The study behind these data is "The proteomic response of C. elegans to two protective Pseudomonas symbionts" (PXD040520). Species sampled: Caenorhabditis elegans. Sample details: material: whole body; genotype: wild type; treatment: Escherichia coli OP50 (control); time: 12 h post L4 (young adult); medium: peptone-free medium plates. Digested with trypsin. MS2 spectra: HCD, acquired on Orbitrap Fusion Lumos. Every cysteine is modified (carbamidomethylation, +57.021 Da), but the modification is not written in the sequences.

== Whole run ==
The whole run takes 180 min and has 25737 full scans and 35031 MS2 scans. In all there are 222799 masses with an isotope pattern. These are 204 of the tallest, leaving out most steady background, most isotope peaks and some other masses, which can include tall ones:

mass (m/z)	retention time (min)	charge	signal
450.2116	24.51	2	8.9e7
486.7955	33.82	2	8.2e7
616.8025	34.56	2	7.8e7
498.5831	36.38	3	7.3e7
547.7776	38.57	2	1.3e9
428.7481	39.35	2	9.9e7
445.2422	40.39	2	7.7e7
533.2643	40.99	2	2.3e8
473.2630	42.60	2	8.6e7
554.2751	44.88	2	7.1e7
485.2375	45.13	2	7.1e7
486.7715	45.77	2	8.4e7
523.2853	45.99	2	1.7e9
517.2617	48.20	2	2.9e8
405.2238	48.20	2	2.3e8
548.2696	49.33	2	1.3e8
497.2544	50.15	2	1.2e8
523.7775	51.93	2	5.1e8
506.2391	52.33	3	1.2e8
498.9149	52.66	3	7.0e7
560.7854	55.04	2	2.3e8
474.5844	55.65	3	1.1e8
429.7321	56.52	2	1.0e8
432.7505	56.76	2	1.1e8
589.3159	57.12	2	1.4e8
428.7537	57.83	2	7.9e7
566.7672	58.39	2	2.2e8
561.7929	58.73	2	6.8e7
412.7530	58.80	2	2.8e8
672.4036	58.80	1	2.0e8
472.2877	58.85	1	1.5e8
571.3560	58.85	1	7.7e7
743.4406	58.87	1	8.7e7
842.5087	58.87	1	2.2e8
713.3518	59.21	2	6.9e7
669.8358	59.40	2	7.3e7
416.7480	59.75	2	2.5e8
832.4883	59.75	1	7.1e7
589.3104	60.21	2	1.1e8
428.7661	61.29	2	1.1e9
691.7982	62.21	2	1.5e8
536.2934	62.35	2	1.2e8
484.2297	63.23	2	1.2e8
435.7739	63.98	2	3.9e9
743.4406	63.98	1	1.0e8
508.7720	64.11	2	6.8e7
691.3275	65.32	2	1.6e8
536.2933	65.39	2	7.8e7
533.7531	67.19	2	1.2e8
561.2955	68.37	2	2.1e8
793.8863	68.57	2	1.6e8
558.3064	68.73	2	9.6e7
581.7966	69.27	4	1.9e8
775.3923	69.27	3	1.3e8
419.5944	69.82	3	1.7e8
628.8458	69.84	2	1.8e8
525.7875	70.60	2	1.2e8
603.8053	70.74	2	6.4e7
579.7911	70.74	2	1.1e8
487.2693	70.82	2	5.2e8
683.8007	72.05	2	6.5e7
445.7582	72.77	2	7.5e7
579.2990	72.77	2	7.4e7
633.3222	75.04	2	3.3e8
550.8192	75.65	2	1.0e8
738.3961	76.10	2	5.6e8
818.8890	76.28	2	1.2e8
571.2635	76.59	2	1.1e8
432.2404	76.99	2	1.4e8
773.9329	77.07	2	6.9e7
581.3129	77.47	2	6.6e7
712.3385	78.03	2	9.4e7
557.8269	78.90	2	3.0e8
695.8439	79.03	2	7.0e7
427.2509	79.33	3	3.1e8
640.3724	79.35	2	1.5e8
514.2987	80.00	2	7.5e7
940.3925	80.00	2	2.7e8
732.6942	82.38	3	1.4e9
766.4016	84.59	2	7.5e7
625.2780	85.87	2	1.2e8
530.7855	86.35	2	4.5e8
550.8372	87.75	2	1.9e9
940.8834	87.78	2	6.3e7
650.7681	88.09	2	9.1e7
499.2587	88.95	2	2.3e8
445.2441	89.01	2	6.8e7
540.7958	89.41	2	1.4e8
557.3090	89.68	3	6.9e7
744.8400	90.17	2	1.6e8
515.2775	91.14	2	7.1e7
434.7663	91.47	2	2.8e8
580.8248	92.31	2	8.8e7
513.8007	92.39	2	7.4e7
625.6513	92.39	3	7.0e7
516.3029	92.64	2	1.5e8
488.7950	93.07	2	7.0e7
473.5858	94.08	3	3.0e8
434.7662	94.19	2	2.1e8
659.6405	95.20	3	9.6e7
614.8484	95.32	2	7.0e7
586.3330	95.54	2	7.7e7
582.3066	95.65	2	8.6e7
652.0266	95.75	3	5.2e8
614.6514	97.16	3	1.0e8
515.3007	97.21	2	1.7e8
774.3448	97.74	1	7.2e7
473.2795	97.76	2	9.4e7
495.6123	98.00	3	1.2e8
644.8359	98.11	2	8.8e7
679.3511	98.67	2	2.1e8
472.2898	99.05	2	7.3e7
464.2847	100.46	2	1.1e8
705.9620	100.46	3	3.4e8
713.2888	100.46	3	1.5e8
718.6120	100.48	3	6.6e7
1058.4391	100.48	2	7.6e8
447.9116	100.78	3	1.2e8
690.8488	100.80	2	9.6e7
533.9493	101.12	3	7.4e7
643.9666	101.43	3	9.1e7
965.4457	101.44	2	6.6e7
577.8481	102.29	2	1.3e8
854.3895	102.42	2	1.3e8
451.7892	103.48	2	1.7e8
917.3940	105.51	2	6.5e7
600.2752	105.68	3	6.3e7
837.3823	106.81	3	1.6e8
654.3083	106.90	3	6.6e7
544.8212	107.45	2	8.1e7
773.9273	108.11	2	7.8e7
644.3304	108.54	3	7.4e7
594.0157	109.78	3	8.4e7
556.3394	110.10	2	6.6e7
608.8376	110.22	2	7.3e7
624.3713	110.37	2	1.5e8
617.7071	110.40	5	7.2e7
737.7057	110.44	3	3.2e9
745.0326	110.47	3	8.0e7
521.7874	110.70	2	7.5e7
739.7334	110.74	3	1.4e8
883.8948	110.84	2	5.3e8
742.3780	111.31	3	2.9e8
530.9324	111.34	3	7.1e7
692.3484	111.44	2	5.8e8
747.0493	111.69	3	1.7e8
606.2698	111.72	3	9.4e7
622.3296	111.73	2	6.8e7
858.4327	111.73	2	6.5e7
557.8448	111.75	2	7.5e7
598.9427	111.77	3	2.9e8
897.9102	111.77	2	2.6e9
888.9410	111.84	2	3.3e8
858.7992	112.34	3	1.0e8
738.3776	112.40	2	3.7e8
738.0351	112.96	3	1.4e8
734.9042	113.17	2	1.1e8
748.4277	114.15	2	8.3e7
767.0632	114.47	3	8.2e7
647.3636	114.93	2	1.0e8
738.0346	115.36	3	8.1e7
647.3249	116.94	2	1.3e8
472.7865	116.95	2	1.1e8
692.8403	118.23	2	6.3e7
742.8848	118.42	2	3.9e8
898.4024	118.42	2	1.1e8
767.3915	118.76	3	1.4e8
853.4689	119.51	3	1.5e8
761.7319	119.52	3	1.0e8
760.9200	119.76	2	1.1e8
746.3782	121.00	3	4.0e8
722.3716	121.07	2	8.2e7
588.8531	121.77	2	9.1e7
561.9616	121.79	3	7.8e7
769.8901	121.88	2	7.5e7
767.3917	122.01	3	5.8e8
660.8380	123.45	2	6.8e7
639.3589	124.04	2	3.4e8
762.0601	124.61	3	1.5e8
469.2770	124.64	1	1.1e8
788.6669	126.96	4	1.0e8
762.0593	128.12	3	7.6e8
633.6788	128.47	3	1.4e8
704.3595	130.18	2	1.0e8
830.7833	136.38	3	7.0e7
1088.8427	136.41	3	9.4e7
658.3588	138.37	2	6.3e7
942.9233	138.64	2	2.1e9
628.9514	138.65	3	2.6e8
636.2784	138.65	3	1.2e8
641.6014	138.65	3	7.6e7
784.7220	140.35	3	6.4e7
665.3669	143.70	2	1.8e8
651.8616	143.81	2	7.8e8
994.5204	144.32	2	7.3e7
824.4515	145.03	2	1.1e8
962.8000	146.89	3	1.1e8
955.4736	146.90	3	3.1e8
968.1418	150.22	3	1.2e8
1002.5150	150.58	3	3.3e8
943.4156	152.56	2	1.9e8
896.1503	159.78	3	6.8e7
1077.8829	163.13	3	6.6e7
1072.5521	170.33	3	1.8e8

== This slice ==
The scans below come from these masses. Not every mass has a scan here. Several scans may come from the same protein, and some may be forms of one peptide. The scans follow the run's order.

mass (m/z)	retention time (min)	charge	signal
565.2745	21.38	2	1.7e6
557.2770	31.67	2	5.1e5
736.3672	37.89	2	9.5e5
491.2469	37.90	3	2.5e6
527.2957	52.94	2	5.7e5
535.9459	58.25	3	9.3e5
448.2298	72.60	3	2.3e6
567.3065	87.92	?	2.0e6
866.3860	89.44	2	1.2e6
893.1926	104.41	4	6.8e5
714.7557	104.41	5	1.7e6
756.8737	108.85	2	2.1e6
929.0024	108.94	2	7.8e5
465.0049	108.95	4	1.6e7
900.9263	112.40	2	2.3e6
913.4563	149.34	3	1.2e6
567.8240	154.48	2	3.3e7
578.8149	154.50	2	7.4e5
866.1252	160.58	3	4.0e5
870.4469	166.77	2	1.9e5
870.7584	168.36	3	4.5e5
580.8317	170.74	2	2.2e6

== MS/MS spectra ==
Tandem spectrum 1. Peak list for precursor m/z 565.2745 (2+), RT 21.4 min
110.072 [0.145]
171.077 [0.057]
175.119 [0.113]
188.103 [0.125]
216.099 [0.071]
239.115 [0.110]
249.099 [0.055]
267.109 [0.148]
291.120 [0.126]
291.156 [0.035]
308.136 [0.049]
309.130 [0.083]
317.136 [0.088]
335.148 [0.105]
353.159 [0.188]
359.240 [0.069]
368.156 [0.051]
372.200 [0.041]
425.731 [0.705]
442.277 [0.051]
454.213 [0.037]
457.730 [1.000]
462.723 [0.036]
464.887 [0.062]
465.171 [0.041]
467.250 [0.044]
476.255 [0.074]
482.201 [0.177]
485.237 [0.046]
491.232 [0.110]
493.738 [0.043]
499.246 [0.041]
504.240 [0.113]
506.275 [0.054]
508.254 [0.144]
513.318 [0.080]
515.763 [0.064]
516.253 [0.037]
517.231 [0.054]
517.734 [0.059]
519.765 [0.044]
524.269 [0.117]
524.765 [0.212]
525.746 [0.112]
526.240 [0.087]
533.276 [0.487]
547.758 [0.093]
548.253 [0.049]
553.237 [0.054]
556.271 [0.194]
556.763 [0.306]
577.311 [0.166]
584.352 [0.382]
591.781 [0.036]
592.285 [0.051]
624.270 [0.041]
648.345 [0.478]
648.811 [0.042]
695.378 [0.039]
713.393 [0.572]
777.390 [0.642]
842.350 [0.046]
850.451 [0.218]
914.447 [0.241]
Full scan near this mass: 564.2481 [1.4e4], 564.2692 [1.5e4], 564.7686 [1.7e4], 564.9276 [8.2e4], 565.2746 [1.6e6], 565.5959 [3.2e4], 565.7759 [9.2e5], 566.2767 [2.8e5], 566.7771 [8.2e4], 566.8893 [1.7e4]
Identified fragments:
110.07: H immonium
175.12: y1
188.10: a2
216.10: b2
239.12: TH internal
249.10: HE-H2O internal
267.11: HE internal
335.15: b3-H2O
353.16: b3
359.24: y3
368.16: THE internal
425.73: y8-CH4SO++
442.28: y4-CH4SO
457.73: y8++
465.17: b4-NH3
476.26: y9-CH4SO++
482.20: b4
499.25: y9-H2O++
506.28: y4
508.25: y9++
513.32: y5-CH4SO
533.28: precursor-CH4SO++
553.24: b5
556.27: precursor-H2O++
556.76: precursor-NH3++
577.31: y5
584.35: y6-CH4SO
624.27: b6
648.35: y6
713.39: y7-CH4SO
777.39: y7
842.35: b8
850.45: y8-CH4SO
914.45: y8
ID: NTHEAAM(ox)ALR (99%)

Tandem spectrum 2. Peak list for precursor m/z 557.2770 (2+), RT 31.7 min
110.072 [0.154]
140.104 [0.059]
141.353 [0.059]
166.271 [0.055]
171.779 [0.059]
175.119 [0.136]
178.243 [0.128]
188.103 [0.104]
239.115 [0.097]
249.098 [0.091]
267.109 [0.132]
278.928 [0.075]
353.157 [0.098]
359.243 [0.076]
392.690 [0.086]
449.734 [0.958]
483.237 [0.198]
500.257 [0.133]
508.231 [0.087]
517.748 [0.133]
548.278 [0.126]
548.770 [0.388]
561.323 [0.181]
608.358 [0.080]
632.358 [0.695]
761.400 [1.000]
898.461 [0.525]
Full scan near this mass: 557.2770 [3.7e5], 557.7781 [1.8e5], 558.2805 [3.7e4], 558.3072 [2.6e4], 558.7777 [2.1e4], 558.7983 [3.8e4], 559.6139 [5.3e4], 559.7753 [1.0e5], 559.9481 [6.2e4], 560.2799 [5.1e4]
Relative to scan 1, the neutral mass is about 15.99 Da lighter. Shared peaks include scan 1's b3, y1 and y3. Moved by the same mass, divided by the ion's charge: scan 1's y5 to 561.32, y6 to 632.36, y7 to 761.40, y8 to 898.46, y8++ to 449.73.
Identified fragments:
110.07: H immonium
175.12: y1
188.10: a2
239.12: TH internal
249.10: HE-H2O internal
267.11: HE internal
353.16: b3
359.24: y3
449.73: y8++
500.26: y9++
548.28: precursor-H2O++
548.77: precursor-NH3++
561.32: y5
632.36: y6
761.40: y7
898.46: y8
ID: NTHEAAMALR (99%)

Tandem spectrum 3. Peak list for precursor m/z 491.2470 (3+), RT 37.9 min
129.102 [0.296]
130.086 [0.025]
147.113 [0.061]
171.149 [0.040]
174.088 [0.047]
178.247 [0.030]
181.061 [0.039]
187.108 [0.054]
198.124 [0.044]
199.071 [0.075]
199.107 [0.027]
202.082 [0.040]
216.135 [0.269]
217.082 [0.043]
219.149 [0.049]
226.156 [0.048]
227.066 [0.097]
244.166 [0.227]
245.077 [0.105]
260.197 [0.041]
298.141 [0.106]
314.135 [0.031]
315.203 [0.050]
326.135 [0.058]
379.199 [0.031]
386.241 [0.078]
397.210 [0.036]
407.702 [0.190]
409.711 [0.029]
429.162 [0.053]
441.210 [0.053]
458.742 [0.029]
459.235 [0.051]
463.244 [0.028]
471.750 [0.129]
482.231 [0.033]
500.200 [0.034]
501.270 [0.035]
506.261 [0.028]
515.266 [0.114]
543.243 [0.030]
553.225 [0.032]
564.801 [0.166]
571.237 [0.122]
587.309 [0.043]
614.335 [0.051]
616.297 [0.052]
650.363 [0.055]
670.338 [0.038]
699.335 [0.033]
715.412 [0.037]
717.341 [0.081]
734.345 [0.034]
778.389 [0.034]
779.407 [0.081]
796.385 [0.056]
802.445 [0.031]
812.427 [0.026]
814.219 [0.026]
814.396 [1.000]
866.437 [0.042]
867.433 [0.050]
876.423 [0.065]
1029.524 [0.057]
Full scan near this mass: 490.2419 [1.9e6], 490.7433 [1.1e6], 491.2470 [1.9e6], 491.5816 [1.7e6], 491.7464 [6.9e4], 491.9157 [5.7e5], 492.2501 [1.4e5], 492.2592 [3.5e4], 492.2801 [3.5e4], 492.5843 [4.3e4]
Identified fragments:
129.10: y1-H2O
130.09: y1-NH3
147.11: y1
187.11: VS internal
198.12: SK-H2O internal
199.11: PT internal
216.14: SK internal
217.08: a2
226.16: y2-H2O
227.07: b2-H2O
244.17: y2
245.08: b2
314.14: PTD internal
315.20: y3
326.14: b3-H2O
386.24: y4
407.70: y8++
429.16: PTDD internal
471.75: y9++
500.20: PTDDA internal
501.27: y5
506.26: y10-H2O++
515.27: y10++
564.80: y11++
571.24: PTDDAA internal
614.34: y12++
616.30: y6
699.34: y7-H2O
717.34: y7
796.39: y8-H2O
814.40: y8
1029.52: y10
ID: EDVVSKPTDDAAPK (99%)

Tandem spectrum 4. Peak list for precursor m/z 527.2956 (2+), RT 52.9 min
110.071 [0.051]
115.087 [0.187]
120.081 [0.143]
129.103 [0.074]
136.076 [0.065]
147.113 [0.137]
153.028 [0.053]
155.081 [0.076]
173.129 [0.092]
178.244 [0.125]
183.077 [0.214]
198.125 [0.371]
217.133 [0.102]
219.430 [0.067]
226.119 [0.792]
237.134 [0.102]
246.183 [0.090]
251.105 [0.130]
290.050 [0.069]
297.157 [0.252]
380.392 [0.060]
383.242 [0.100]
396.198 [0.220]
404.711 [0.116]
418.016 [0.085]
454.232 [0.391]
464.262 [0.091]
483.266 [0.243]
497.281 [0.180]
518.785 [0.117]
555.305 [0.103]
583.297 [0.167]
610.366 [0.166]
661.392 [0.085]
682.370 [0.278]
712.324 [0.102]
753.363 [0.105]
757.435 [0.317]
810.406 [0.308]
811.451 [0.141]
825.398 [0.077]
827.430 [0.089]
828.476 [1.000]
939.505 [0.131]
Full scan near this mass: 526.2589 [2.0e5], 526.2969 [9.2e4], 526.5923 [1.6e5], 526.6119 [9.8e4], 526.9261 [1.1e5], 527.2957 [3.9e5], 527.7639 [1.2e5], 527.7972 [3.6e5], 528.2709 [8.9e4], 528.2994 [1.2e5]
Identified fragments:
110.07: H immonium
120.08: F immonium
129.10: y1-H2O
147.11: y1
198.13: a2
226.12: b2
237.13: HV internal
246.18: y2
297.16: b3
383.24: y3
396.20: b7-NH3++
404.71: b7++
464.26: LNHV internal
497.28: y4
518.79: precursor-NH3++
610.37: y5
757.44: y6
811.45: y7-NH3
828.48: y7
939.51: y8-NH3
ID: (+26)-AQAFLNHVK (85%)

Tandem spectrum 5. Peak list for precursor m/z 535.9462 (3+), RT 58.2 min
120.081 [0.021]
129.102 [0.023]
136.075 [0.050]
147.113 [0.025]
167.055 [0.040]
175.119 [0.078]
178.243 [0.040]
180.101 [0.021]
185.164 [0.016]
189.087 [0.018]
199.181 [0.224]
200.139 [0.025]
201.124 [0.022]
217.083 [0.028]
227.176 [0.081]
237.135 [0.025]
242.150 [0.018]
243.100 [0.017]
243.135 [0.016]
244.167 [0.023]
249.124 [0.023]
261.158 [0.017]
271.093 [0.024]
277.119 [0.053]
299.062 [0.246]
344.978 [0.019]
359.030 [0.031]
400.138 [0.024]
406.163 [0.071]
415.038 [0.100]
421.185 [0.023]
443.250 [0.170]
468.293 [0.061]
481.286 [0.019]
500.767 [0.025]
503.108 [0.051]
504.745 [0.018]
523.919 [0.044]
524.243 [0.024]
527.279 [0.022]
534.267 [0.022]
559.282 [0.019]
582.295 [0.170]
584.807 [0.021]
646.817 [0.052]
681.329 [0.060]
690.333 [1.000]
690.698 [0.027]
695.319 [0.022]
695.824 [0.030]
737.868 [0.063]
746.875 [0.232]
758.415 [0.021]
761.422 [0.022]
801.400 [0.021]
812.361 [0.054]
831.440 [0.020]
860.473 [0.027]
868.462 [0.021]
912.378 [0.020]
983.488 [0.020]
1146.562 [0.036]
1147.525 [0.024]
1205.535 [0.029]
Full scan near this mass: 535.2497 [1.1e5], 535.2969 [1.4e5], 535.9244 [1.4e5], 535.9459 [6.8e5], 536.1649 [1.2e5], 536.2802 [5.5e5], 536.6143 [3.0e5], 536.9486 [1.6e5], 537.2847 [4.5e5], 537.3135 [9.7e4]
Identified fragments:
136.08: Y immonium
175.12: y1
189.09: SE-CO internal
199.18: a2
201.12: LS internal
217.08: SE internal
227.18: b2
443.25: b4
468.29: y4
500.77: y9++
582.30: y10++
646.82: y11++
681.33: y12-H2O++
690.33: y12++
737.87: y13-H2O++
746.88: y13++
868.46: y8-NH3
983.49: y9-NH3
1146.56: y10-NH3
ID: ILSEYDSSSRPPVR (99%)

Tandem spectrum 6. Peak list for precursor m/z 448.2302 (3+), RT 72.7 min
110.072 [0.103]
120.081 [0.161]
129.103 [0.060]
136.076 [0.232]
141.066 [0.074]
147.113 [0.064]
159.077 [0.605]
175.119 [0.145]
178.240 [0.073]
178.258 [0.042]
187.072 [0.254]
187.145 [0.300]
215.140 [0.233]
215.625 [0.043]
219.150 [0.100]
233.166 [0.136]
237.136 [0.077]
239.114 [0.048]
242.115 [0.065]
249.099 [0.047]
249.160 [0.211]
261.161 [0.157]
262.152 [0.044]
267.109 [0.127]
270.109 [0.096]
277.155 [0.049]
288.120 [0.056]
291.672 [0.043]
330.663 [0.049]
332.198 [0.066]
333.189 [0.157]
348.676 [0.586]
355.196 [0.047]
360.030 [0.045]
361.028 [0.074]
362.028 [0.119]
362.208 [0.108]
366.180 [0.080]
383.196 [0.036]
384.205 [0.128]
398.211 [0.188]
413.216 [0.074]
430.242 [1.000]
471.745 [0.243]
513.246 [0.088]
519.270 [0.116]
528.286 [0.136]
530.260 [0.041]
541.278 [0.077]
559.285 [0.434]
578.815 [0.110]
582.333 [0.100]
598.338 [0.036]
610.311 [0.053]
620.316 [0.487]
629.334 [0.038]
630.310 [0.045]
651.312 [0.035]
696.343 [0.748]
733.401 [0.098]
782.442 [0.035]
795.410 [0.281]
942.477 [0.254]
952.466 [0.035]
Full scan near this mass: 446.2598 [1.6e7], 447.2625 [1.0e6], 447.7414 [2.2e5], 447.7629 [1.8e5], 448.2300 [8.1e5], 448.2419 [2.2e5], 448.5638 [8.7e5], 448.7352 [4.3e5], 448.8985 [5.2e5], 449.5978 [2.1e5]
Identified fragments:
110.07: H immonium
120.08: F immonium
159.08: a2
175.12: y1
187.07: b2
187.15: TL-CO internal
215.14: TL internal
215.63: y4++
233.17: LF-CO internal
237.14: VH internal
239.11: HE-CO internal
249.10: HE-H2O internal
261.16: LF internal
262.15: y2
267.11: HE internal
270.11: b3-H2O
288.12: b3
333.19: y3
348.68: y6++
362.21: TLF internal
366.18: VHE internal
383.20: b4-H2O
384.21: FVH internal
398.21: y7++
413.22: y4-NH3
430.24: y4
471.75: y8++
513.25: FVHE internal
528.29: y9++
530.26: b5-H2O
559.29: y5
578.82: y10++
629.33: b6-H2O
696.34: y6
795.41: y7
942.48: y8
ID: DATLFVHEPASR (99%)

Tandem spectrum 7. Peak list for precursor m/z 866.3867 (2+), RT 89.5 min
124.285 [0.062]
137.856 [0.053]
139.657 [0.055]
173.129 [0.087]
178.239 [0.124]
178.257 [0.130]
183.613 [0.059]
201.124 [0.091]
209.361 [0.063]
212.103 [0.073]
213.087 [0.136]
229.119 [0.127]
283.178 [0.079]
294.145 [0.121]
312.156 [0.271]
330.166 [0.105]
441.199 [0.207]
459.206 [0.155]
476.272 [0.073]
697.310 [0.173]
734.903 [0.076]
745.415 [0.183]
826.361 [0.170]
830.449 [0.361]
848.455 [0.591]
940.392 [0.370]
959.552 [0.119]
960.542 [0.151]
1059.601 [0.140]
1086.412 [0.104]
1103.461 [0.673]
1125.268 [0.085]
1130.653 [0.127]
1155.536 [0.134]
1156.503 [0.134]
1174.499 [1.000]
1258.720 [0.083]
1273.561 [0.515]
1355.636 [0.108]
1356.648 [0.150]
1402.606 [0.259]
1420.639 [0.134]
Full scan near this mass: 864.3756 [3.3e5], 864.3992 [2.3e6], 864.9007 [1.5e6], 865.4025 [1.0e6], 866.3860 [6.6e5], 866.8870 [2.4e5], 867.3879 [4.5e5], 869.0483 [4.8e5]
Identified fragments:
173.13: TV-CO internal
201.12: TV internal
213.09: b2-H2O
229.12: VE internal
312.16: b3-H2O
330.17: b3
441.20: b4-H2O
459.21: b4
697.31: y6
826.36: y7
940.39: y8
1103.46: y9
1156.50: y10-H2O
1174.50: y10
1273.56: y11
1402.61: y12
ID: ETVEVAYNEGCASFR (99%)

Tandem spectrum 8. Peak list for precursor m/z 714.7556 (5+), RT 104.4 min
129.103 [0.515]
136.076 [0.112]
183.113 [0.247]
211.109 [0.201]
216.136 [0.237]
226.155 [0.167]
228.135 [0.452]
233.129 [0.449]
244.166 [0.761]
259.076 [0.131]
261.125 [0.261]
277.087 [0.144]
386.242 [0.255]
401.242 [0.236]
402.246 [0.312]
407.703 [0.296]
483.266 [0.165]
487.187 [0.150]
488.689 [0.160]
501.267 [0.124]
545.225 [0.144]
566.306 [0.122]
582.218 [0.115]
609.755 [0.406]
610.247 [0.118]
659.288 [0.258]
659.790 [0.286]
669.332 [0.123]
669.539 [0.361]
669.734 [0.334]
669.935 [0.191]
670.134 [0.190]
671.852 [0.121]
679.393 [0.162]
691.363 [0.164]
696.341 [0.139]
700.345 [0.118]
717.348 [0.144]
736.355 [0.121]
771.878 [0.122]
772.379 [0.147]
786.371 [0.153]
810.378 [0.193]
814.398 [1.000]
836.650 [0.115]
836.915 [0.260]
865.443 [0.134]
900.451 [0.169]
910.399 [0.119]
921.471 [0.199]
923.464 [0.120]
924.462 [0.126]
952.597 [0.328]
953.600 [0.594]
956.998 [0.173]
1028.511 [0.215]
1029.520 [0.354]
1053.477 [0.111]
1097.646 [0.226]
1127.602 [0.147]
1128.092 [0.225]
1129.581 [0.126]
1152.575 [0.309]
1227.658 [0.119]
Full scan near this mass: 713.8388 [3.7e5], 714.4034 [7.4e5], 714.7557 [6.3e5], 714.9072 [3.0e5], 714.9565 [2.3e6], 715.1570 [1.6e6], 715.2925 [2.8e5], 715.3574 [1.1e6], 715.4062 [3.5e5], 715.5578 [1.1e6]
Against scan 3, the neutral mass is about 2098.02 Da heavier. The peaks in common include that scan's y2, y4, y5, y7, y8, y8++ and y10.
Identified fragments:
129.10: y1-H2O
136.08: Y immonium
211.11: b2-NH3
226.16: y2-H2O
228.14: b2
244.17: y2
386.24: y4
407.70: y8++
501.27: y5
669.33: y30^5
669.54: y30^5 isotope
669.73: y30^5 2nd isotope
669.94: y30^5 3rd isotope
671.85: y13++
700.35: b18+++
717.35: y7
736.36: y14++
814.40: y8
900.45: y17++
924.46: y9-H2O
957.00: y18++
1029.52: y10
1127.60: y21++
1227.66: y12
ID: INPYM(ox)SSPCHIEVILAEKEDVVSKPTDDAAPK (90%)

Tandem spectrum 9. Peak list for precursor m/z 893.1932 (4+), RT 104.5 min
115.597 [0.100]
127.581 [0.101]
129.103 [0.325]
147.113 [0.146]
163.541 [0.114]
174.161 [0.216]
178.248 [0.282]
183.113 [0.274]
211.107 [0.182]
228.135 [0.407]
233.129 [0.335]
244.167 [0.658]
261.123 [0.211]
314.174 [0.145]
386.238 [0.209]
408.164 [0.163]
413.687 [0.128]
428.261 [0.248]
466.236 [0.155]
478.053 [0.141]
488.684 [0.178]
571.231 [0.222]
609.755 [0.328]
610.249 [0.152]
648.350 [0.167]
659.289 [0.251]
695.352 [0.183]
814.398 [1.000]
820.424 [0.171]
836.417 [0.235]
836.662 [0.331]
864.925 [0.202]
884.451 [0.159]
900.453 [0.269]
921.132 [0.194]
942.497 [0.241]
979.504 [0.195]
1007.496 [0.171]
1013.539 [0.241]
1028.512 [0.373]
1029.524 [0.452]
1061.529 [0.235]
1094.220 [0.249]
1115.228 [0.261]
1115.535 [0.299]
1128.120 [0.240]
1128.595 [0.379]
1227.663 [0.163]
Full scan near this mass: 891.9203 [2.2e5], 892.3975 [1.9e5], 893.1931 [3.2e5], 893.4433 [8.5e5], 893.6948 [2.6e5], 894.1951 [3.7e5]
The same neutral mass as scan 8, in a different charge state and at about the same time. Shared peaks include scan 8's b2, y2, y4, y8, y10, y12 and y17++.
Identified fragments:
129.10: y1-H2O
147.11: y1
211.11: b2-NH3
228.14: b2
244.17: y2
314.17: LAE internal
386.24: y4
814.40: y8
836.42: y30++++
836.66: y30++++ isotope
864.93: y31++++
900.45: y17++
921.13: y25+++
942.50: y9
1013.54: y19++
1029.52: y10
1128.60: y11
1227.66: y12
ID: INPYM(ox)SSPCHIEVILAEKEDVVSKPTDDAAPK (90%)

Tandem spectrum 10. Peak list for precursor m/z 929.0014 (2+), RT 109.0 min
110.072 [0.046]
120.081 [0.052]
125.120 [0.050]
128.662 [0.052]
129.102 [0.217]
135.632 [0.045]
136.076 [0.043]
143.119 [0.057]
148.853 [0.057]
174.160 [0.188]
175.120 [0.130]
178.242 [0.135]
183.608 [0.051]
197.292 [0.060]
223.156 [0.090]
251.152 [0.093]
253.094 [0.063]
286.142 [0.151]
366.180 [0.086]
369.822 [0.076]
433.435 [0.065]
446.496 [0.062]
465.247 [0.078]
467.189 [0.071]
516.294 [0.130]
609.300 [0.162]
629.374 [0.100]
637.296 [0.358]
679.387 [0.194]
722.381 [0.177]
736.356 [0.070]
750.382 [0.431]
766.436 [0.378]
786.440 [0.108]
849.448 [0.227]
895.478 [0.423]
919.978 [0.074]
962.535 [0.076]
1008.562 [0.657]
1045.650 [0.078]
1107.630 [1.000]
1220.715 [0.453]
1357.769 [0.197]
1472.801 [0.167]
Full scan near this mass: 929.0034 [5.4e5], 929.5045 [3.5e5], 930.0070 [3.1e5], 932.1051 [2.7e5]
Identified fragments:
110.07: H immonium
143.12: a2
175.12: y1
223.16: HL-CO internal
251.15: HL internal
253.09: DH internal
286.14: b3
366.18: DHL internal
465.25: VDHL internal
467.19: DVDH internal
516.29: y4
609.30: a6
629.37: y5
637.30: b6
679.39: y11++
722.38: a7
750.38: b7
766.44: y6
786.44: y13++
849.45: b8
895.48: y7
962.54: b9
1008.56: y8
1107.63: y9
1220.72: y10
1357.77: y11
1472.80: y12
ID: GLDVDHLVIEHINVQR (99%)

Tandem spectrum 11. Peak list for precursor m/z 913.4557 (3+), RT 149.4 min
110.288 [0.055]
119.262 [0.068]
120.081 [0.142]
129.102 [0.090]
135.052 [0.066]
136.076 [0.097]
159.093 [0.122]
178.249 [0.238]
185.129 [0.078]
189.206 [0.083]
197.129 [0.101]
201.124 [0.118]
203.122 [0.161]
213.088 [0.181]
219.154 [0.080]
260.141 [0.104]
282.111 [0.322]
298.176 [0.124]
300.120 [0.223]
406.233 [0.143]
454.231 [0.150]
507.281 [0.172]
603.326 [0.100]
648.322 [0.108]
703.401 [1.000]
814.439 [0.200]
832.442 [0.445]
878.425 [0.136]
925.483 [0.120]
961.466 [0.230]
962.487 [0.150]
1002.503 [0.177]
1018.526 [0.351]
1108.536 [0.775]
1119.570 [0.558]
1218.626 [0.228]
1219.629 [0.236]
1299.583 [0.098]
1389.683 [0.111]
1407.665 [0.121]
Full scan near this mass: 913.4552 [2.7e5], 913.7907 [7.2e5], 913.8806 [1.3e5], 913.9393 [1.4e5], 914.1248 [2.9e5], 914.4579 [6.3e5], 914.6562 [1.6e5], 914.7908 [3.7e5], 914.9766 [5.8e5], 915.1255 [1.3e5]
Identified fragments:
120.08: F immonium
129.10: y1-H2O
159.09: W immonium
197.13: PV internal
201.12: SL internal
213.09: PD internal
282.11: PDS-H2O internal
298.18: PVT internal
300.12: PDS internal
406.23: y4
507.28: y5
703.40: y7
814.44: y8-H2O
832.44: y8
961.47: b8
1018.53: y9
1108.54: b9
1119.57: y10
1218.63: y11
1219.63: y11 isotope
1407.67: b12
ID: KDVFQDDLFPDSLVTWEPVTTGTK (90%)

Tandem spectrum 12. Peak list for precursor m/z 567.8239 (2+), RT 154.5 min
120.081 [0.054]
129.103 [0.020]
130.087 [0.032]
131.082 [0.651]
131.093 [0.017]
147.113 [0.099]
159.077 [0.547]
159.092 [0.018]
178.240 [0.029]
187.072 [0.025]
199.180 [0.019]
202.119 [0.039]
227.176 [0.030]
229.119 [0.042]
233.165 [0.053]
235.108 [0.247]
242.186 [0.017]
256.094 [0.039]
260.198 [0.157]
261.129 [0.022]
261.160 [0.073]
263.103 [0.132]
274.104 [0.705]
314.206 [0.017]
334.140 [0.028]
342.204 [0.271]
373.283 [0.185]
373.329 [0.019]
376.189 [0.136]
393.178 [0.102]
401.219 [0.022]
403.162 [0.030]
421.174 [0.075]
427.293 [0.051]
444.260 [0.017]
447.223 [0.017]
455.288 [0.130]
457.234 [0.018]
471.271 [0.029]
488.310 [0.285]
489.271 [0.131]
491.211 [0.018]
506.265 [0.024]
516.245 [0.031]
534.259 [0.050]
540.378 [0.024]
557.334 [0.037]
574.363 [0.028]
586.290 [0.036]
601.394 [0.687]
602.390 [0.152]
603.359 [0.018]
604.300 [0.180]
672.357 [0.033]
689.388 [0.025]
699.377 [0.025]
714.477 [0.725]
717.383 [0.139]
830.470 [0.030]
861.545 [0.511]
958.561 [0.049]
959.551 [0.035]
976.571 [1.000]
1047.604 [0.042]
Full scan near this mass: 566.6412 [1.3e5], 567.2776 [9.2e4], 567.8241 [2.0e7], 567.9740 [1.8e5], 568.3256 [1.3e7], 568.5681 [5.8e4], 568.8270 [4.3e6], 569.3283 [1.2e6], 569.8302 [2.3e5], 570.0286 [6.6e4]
Identified fragments:
120.08: F immonium
129.10: y1-H2O
130.09: y1-NH3
131.08: a2
147.11: y1
159.08: b2
187.07: AD internal
199.18: LL-CO internal
227.18: LL internal
229.12: LD internal
233.17: FL-CO internal
235.11: DF-CO internal
242.19: y2-H2O
256.09: b3-H2O
260.20: y2
261.16: FL internal
263.10: DF internal
274.10: b3
334.14: ADF internal
342.20: LLD internal
373.28: y3
376.19: DFL internal
393.18: a4
403.16: b4-H2O
421.17: b4
447.22: ADFL internal
455.29: LLDL internal
488.31: y4
489.27: DFLL internal
506.27: a5
516.25: b5-H2O
534.26: b5
601.39: y5
714.48: y6
861.55: y7
958.56: y8-H2O
959.55: y8-NH3
976.57: y8
1047.60: y9
ID: SADFLLDLLK (99%)

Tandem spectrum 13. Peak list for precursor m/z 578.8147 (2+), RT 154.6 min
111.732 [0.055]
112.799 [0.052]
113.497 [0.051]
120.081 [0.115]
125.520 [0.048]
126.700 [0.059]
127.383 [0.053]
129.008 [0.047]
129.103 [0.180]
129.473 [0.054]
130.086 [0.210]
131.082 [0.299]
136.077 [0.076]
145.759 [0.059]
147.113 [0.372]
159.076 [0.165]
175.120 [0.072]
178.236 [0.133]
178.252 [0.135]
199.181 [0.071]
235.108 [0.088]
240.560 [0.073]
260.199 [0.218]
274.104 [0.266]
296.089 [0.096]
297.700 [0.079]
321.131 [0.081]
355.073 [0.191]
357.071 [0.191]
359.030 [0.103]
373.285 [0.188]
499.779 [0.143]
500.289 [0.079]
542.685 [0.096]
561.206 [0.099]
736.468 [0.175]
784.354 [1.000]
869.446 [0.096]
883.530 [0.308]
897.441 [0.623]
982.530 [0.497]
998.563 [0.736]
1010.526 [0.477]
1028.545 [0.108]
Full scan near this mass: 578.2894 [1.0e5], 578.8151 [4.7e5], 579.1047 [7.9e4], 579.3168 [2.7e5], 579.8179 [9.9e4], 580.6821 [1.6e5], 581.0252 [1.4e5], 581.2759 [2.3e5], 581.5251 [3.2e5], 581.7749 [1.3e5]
Compared with scan 12, this peptide measures about 21.98 Da heavier. Recurring here: that scan's b2, b3, y1, y2 and y3. Shifted by that mass: that scan's y6 to 736.47, y7 to 883.53, y8 to 998.56.
Identified fragments:
120.08: F immonium
129.10: y1-H2O
130.09: y1-NH3
131.08: a2
147.11: y1
159.08: b2
260.20: y2
274.10: b3
373.29: y3
499.78: y8++
736.47: y6
784.35: b7
869.45: a8
883.53: y7
897.44: b8
982.53: a9
998.56: y8
1010.53: b9
ID: SADFLLDLLK plus a sodium ion in place of a proton (+21.982 Da), site not determined (90%)

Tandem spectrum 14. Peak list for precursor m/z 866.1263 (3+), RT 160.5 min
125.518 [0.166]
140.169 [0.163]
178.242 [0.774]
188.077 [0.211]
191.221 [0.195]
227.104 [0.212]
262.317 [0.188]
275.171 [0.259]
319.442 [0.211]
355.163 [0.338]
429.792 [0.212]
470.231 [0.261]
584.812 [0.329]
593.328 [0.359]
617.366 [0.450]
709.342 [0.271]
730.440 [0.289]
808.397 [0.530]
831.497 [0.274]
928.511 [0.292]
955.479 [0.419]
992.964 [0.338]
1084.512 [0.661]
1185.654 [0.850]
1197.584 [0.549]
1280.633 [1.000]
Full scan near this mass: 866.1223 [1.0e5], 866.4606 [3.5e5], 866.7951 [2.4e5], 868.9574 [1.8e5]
Identified fragments:
227.10: PE internal
275.17: y3
355.16: b6++
584.81: y12-NH3++
593.33: y12++
617.37: y7
709.34: b6
730.44: y8
808.40: b7
831.50: y9
955.48: b8
1084.51: b9
1185.65: y12
1197.58: b10
1280.63: b11-H2O
ID: (pyro)-QPYLSHVFELTLPEQTLGATIGAK (90%)

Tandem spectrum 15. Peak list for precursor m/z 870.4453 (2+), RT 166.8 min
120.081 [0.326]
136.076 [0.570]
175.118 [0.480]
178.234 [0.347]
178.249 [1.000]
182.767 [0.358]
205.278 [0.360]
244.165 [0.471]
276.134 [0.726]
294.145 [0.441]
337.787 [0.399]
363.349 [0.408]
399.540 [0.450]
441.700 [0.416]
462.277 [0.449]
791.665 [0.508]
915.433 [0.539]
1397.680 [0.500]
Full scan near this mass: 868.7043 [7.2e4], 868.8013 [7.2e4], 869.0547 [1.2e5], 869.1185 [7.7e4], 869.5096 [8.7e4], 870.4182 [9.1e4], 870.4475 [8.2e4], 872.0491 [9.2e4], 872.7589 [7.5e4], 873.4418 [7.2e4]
Identified fragments: no ion series assigned
ID: unknown

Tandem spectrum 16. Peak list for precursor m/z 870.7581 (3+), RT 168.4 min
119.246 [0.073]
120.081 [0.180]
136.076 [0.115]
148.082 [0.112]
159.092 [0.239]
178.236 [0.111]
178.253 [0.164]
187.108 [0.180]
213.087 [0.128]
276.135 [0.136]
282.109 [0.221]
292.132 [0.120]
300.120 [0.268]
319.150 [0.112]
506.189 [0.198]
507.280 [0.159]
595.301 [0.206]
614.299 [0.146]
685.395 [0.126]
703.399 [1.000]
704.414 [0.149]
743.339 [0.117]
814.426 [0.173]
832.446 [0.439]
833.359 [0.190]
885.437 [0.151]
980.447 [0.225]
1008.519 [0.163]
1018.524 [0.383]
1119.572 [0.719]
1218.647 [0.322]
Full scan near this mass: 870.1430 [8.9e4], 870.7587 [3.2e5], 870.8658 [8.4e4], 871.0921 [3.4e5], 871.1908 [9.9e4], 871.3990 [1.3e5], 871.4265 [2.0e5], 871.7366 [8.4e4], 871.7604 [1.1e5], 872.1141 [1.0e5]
Against scan 11, the neutral mass is about 128.09 Da lighter. The peaks in common include scan 11's y5, y7, y8, y9, y10 and y11. Moved by the same mass: scan 11's b8 to 833.36 (b7 here), b9 to 980.45 (b8 here).
Identified fragments:
120.08: F immonium
159.09: W immonium
187.11: a2
213.09: PD internal
276.14: FQ internal
282.11: PDS-H2O internal
300.12: PDS internal
506.19: FQDD internal
507.28: y5
685.40: y7-H2O
703.40: y7
814.43: y8-H2O
832.45: y8
833.36: b7
980.45: b8
1018.52: y9
1119.57: y10
1218.65: y11
ID: DVFQDDLFPDSLVTWEPVTTGTK (90%)

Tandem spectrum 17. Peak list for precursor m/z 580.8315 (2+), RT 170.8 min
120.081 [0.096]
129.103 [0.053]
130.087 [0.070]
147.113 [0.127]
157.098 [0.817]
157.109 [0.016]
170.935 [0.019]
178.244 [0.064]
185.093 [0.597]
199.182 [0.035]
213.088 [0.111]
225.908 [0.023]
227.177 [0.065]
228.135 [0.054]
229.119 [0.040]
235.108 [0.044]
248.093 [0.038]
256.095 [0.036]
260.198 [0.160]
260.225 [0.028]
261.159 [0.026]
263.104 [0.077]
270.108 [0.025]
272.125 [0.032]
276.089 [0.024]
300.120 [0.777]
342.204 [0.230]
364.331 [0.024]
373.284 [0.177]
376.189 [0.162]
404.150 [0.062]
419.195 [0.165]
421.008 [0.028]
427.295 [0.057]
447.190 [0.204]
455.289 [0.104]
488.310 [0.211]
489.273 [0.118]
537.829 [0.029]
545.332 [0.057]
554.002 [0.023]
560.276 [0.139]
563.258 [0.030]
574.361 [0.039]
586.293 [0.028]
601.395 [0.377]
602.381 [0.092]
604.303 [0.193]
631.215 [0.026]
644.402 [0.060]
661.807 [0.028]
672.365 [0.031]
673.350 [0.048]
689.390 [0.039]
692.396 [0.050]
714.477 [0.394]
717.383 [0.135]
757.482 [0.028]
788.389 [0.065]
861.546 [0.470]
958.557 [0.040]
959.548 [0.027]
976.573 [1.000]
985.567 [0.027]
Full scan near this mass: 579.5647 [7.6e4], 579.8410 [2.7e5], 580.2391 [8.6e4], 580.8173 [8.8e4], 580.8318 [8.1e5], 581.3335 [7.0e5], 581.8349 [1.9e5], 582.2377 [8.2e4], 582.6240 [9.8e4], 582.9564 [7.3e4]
Compared with scan 12, the neutral mass is about 26.02 Da heavier. Recurring here: scan 12's y1, y2, y3, y4, y5, y6, y7 and y8. Moved by the same mass: that scan's b2 to 185.09, b3 to 300.12, b4 to 447.19, b5 to 560.28.
Identified fragments:
120.08: F immonium
129.10: y1-H2O
130.09: y1-NH3
147.11: y1
157.10: a2
185.09: b2
199.18: LL-CO internal
227.18: LL internal
229.12: LD internal
235.11: DF-CO internal
260.20: y2
261.16: FL internal
263.10: DF internal
272.13: a3
300.12: b3
342.20: LLD internal
373.28: y3
376.19: DFL internal
419.20: a4
447.19: b4
455.29: LLDL internal
488.31: y4
489.27: DFLL internal
560.28: b5
601.40: y5
673.35: b6
714.48: y6
788.39: b7
861.55: y7
958.56: y8-H2O
959.55: y8-NH3
976.57: y8
ID: (+26)-SADFLLDLLK (75%)

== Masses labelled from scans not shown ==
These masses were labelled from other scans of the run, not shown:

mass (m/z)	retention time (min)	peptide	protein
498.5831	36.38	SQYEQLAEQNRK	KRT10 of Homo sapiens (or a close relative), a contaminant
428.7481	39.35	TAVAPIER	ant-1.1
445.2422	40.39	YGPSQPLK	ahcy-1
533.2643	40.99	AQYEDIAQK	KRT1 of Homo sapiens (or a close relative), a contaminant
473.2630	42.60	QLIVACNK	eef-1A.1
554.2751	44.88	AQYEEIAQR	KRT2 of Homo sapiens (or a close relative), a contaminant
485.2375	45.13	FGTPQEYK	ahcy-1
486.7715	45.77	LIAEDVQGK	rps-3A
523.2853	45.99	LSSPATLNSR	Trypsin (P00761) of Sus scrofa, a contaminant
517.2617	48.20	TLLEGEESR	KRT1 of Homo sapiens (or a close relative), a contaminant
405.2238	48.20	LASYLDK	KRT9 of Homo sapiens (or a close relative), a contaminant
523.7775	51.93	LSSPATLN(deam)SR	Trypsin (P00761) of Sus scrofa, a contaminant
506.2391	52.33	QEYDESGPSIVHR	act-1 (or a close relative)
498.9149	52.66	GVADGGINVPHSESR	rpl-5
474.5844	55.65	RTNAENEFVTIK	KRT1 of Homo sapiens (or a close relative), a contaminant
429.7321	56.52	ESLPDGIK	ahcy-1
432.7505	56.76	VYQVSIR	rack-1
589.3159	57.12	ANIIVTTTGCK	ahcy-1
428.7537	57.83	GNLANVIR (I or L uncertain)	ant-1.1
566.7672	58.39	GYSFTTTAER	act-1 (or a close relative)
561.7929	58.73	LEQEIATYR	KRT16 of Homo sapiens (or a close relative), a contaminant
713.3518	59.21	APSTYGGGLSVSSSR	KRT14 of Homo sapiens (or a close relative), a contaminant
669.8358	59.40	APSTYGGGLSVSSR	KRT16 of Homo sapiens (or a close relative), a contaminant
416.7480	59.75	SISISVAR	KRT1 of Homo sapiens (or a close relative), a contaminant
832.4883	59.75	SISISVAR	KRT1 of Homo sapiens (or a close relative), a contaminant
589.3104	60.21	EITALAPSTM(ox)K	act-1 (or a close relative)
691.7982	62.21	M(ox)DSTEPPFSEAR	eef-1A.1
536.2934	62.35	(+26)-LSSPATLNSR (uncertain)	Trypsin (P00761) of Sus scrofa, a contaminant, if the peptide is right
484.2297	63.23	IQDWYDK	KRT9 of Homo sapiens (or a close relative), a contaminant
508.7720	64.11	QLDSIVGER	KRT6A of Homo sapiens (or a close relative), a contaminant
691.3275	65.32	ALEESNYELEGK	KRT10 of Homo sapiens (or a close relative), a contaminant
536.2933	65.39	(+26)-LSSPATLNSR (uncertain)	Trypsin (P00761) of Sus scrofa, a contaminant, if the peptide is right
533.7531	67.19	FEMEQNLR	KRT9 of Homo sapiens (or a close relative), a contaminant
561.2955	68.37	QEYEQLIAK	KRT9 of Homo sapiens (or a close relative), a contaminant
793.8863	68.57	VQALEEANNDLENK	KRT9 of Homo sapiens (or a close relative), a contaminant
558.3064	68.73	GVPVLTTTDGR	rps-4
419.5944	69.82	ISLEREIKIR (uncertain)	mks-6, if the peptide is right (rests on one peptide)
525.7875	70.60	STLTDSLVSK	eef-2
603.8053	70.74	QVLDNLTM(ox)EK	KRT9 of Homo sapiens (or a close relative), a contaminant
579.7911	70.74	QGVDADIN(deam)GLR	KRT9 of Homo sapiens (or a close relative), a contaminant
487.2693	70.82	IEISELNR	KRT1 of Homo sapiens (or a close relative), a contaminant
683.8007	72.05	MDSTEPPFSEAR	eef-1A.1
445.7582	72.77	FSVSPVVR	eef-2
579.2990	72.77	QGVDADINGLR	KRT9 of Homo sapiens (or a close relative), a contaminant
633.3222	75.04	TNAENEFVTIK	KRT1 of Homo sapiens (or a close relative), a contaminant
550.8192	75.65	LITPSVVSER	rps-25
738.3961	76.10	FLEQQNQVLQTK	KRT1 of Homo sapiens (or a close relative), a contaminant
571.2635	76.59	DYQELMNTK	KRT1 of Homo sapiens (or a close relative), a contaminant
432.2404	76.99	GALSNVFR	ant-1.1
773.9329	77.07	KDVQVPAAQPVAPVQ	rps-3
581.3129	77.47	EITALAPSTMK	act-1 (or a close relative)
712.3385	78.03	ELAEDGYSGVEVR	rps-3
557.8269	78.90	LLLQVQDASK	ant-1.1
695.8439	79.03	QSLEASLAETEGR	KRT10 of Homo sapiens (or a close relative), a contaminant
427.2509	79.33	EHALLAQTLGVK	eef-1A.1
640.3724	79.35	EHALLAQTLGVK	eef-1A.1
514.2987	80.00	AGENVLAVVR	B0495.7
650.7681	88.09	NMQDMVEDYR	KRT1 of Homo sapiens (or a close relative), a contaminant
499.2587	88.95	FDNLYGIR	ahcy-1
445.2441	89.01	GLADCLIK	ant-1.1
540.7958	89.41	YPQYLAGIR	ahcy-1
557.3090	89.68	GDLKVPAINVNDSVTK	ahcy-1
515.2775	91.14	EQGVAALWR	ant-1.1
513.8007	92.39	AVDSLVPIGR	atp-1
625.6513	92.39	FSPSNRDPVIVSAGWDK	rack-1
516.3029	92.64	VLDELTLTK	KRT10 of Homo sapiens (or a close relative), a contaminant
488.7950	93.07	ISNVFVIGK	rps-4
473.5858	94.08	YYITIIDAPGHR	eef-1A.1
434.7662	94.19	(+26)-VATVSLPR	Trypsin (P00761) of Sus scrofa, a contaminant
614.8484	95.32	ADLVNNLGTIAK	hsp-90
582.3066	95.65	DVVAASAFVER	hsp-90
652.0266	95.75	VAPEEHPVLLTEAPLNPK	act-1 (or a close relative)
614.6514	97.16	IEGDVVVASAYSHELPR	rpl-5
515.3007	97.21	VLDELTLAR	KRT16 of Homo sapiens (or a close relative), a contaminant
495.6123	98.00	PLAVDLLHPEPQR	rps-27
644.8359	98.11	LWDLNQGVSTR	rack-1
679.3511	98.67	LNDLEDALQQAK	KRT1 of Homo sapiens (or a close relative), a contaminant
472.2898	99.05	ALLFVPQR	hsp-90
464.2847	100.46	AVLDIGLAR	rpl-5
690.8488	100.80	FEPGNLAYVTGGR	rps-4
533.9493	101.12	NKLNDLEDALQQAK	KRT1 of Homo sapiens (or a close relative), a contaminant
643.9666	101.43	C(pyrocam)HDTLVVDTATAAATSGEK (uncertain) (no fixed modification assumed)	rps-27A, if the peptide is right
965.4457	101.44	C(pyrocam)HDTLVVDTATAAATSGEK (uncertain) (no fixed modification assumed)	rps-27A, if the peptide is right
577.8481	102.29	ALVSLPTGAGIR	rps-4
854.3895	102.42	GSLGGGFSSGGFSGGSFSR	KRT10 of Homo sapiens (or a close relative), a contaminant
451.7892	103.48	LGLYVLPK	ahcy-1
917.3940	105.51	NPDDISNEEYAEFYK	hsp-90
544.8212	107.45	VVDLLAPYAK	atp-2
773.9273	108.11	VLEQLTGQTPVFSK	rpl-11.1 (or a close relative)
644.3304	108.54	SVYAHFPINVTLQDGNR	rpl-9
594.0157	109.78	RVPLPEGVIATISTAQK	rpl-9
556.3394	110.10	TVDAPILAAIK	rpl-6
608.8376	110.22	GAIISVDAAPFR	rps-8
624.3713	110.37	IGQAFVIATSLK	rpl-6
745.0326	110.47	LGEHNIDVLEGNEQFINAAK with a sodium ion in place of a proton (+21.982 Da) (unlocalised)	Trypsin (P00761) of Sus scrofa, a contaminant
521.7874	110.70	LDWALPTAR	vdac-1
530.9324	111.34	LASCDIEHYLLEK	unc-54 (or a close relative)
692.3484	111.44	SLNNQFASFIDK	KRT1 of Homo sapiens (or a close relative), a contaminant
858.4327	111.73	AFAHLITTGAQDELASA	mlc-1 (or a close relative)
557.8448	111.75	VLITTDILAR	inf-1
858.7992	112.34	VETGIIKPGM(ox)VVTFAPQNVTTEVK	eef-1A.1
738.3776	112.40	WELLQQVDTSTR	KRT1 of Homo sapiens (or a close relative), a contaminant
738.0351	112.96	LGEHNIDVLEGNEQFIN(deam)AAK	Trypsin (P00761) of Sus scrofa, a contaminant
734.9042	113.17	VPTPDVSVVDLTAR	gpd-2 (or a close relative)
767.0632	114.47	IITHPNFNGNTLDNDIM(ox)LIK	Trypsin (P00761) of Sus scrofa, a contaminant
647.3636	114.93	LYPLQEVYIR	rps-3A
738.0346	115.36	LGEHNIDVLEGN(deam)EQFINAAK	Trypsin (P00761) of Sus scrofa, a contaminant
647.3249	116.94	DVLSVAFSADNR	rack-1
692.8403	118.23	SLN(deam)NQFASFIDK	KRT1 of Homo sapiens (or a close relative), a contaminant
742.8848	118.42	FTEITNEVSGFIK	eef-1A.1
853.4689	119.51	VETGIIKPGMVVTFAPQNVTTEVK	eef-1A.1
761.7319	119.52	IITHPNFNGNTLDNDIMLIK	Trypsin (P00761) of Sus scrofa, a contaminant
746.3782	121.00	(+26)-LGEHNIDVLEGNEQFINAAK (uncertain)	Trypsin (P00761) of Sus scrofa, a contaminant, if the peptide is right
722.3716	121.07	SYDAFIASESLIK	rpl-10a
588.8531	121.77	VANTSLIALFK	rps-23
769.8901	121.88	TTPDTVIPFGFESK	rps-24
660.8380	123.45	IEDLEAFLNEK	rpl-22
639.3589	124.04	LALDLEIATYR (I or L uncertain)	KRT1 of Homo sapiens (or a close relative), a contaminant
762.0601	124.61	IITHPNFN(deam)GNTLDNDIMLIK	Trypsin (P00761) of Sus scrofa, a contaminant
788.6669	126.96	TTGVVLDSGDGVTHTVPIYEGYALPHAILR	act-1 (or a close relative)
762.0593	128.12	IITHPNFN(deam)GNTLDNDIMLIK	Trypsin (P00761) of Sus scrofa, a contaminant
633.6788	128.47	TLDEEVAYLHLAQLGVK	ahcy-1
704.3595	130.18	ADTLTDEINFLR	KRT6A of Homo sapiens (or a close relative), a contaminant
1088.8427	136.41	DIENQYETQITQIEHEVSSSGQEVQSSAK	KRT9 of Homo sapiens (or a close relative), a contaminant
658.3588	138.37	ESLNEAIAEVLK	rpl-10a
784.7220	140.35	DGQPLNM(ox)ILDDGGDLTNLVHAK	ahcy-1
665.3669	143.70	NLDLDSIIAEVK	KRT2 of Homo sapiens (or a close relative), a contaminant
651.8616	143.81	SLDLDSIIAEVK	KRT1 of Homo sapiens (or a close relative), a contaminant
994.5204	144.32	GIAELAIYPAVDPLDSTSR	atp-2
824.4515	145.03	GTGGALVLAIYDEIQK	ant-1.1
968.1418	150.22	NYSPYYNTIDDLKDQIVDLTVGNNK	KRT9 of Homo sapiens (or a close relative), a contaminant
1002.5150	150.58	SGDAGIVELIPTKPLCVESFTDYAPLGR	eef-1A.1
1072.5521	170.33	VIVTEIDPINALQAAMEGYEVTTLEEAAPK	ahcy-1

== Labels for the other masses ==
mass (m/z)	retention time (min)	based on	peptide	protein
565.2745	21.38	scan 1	NTHEAAM(ox)ALR	rpl-17
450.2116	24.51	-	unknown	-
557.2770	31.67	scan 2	NTHEAAMALR	rpl-17
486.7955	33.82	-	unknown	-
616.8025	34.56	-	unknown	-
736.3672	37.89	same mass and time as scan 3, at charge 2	EDVVSKPTDDAAPK	rpl-17
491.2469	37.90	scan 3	EDVVSKPTDDAAPK	rpl-17
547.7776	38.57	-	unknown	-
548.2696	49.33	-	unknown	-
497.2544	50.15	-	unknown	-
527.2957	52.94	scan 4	(+26)-AQAFLNHVK	rpl-17
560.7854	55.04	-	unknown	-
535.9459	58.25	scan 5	ILSEYDSSSRPPVR	lgc-34
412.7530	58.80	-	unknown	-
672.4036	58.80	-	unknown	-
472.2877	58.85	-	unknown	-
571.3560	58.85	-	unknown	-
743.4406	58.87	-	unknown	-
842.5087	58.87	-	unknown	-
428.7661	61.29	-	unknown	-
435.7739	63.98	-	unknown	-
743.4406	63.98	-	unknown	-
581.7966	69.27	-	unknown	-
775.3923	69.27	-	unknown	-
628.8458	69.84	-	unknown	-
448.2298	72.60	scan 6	DATLFVHEPASR	pod-1
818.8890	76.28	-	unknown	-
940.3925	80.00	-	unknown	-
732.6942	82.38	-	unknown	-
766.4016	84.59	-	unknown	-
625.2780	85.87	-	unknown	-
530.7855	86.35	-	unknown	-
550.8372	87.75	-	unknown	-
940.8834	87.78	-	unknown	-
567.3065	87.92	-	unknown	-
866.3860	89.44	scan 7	ETVEVAYNEGCASFR	lgc-34
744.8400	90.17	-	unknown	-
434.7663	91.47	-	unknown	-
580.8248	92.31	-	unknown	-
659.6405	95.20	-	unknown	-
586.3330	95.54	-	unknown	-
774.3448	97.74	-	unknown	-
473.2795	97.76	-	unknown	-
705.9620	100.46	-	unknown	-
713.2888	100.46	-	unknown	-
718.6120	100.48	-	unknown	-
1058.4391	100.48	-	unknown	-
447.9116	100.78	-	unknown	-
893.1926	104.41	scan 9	INPYM(ox)SSPCHIEVILAEKEDVVSKPTDDAAPK	rpl-17
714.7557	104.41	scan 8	INPYM(ox)SSPCHIEVILAEKEDVVSKPTDDAAPK	rpl-17
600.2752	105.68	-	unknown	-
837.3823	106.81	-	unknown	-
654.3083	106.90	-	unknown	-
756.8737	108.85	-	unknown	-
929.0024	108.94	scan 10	GLDVDHLVIEHINVQR	rpl-17
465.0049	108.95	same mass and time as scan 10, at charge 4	GLDVDHLVIEHINVQR	rpl-17
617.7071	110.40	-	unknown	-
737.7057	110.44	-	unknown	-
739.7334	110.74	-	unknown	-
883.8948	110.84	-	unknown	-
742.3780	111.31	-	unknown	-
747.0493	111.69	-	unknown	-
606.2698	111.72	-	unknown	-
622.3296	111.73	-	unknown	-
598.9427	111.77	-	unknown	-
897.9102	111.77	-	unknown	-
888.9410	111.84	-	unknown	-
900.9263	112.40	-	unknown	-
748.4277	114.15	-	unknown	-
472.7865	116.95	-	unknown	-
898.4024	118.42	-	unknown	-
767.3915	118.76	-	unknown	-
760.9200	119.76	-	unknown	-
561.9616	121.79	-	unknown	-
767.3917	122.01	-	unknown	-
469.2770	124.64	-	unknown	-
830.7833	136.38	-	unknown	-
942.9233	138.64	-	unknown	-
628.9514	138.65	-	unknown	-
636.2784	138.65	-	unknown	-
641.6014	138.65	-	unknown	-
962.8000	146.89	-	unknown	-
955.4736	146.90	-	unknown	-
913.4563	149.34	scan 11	KDVFQDDLFPDSLVTWEPVTTGTK	pod-1
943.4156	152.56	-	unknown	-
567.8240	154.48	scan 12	SADFLLDLLK	rpl-17
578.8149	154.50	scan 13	SADFLLDLLK with a sodium ion in place of a proton (+21.982 Da) (unlocalised)	rpl-17
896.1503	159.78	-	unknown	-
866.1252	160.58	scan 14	(pyro)-QPYLSHVFELTLPEQTLGATIGAK	pod-1
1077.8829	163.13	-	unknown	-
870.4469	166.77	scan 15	unknown	-
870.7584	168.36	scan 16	DVFQDDLFPDSLVTWEPVTTGTK	pod-1
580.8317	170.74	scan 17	(+26)-SADFLLDLLK (uncertain)	rpl-17, if the peptide is right

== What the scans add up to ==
- Scans 1, 2, 3, 4, 8, 9, 10, 12 and 13: 6 peptides of Large ribosomal subunit protein uL22 (rpl-17, Q9BL19). These scans cover residues 30-39, 46-54, 89-98, 108-123 and 138-169 of its 187 residues. Scan 17 may belong here too.
- Scans 5 and 7: 2 peptides of Neurotransmitter-gated ion-channel ligand-binding domain-containing protein (lgc-34, O17274). These scans cover residues 37-50 and 347-361 of its 390 residues.
- Scans 6, 11, 14 and 16: 4 peptides of Coronin-7 (pod-1, K8ESK9). These scans cover residues 340-363, 786-797 and 949-972 of its 1136 residues.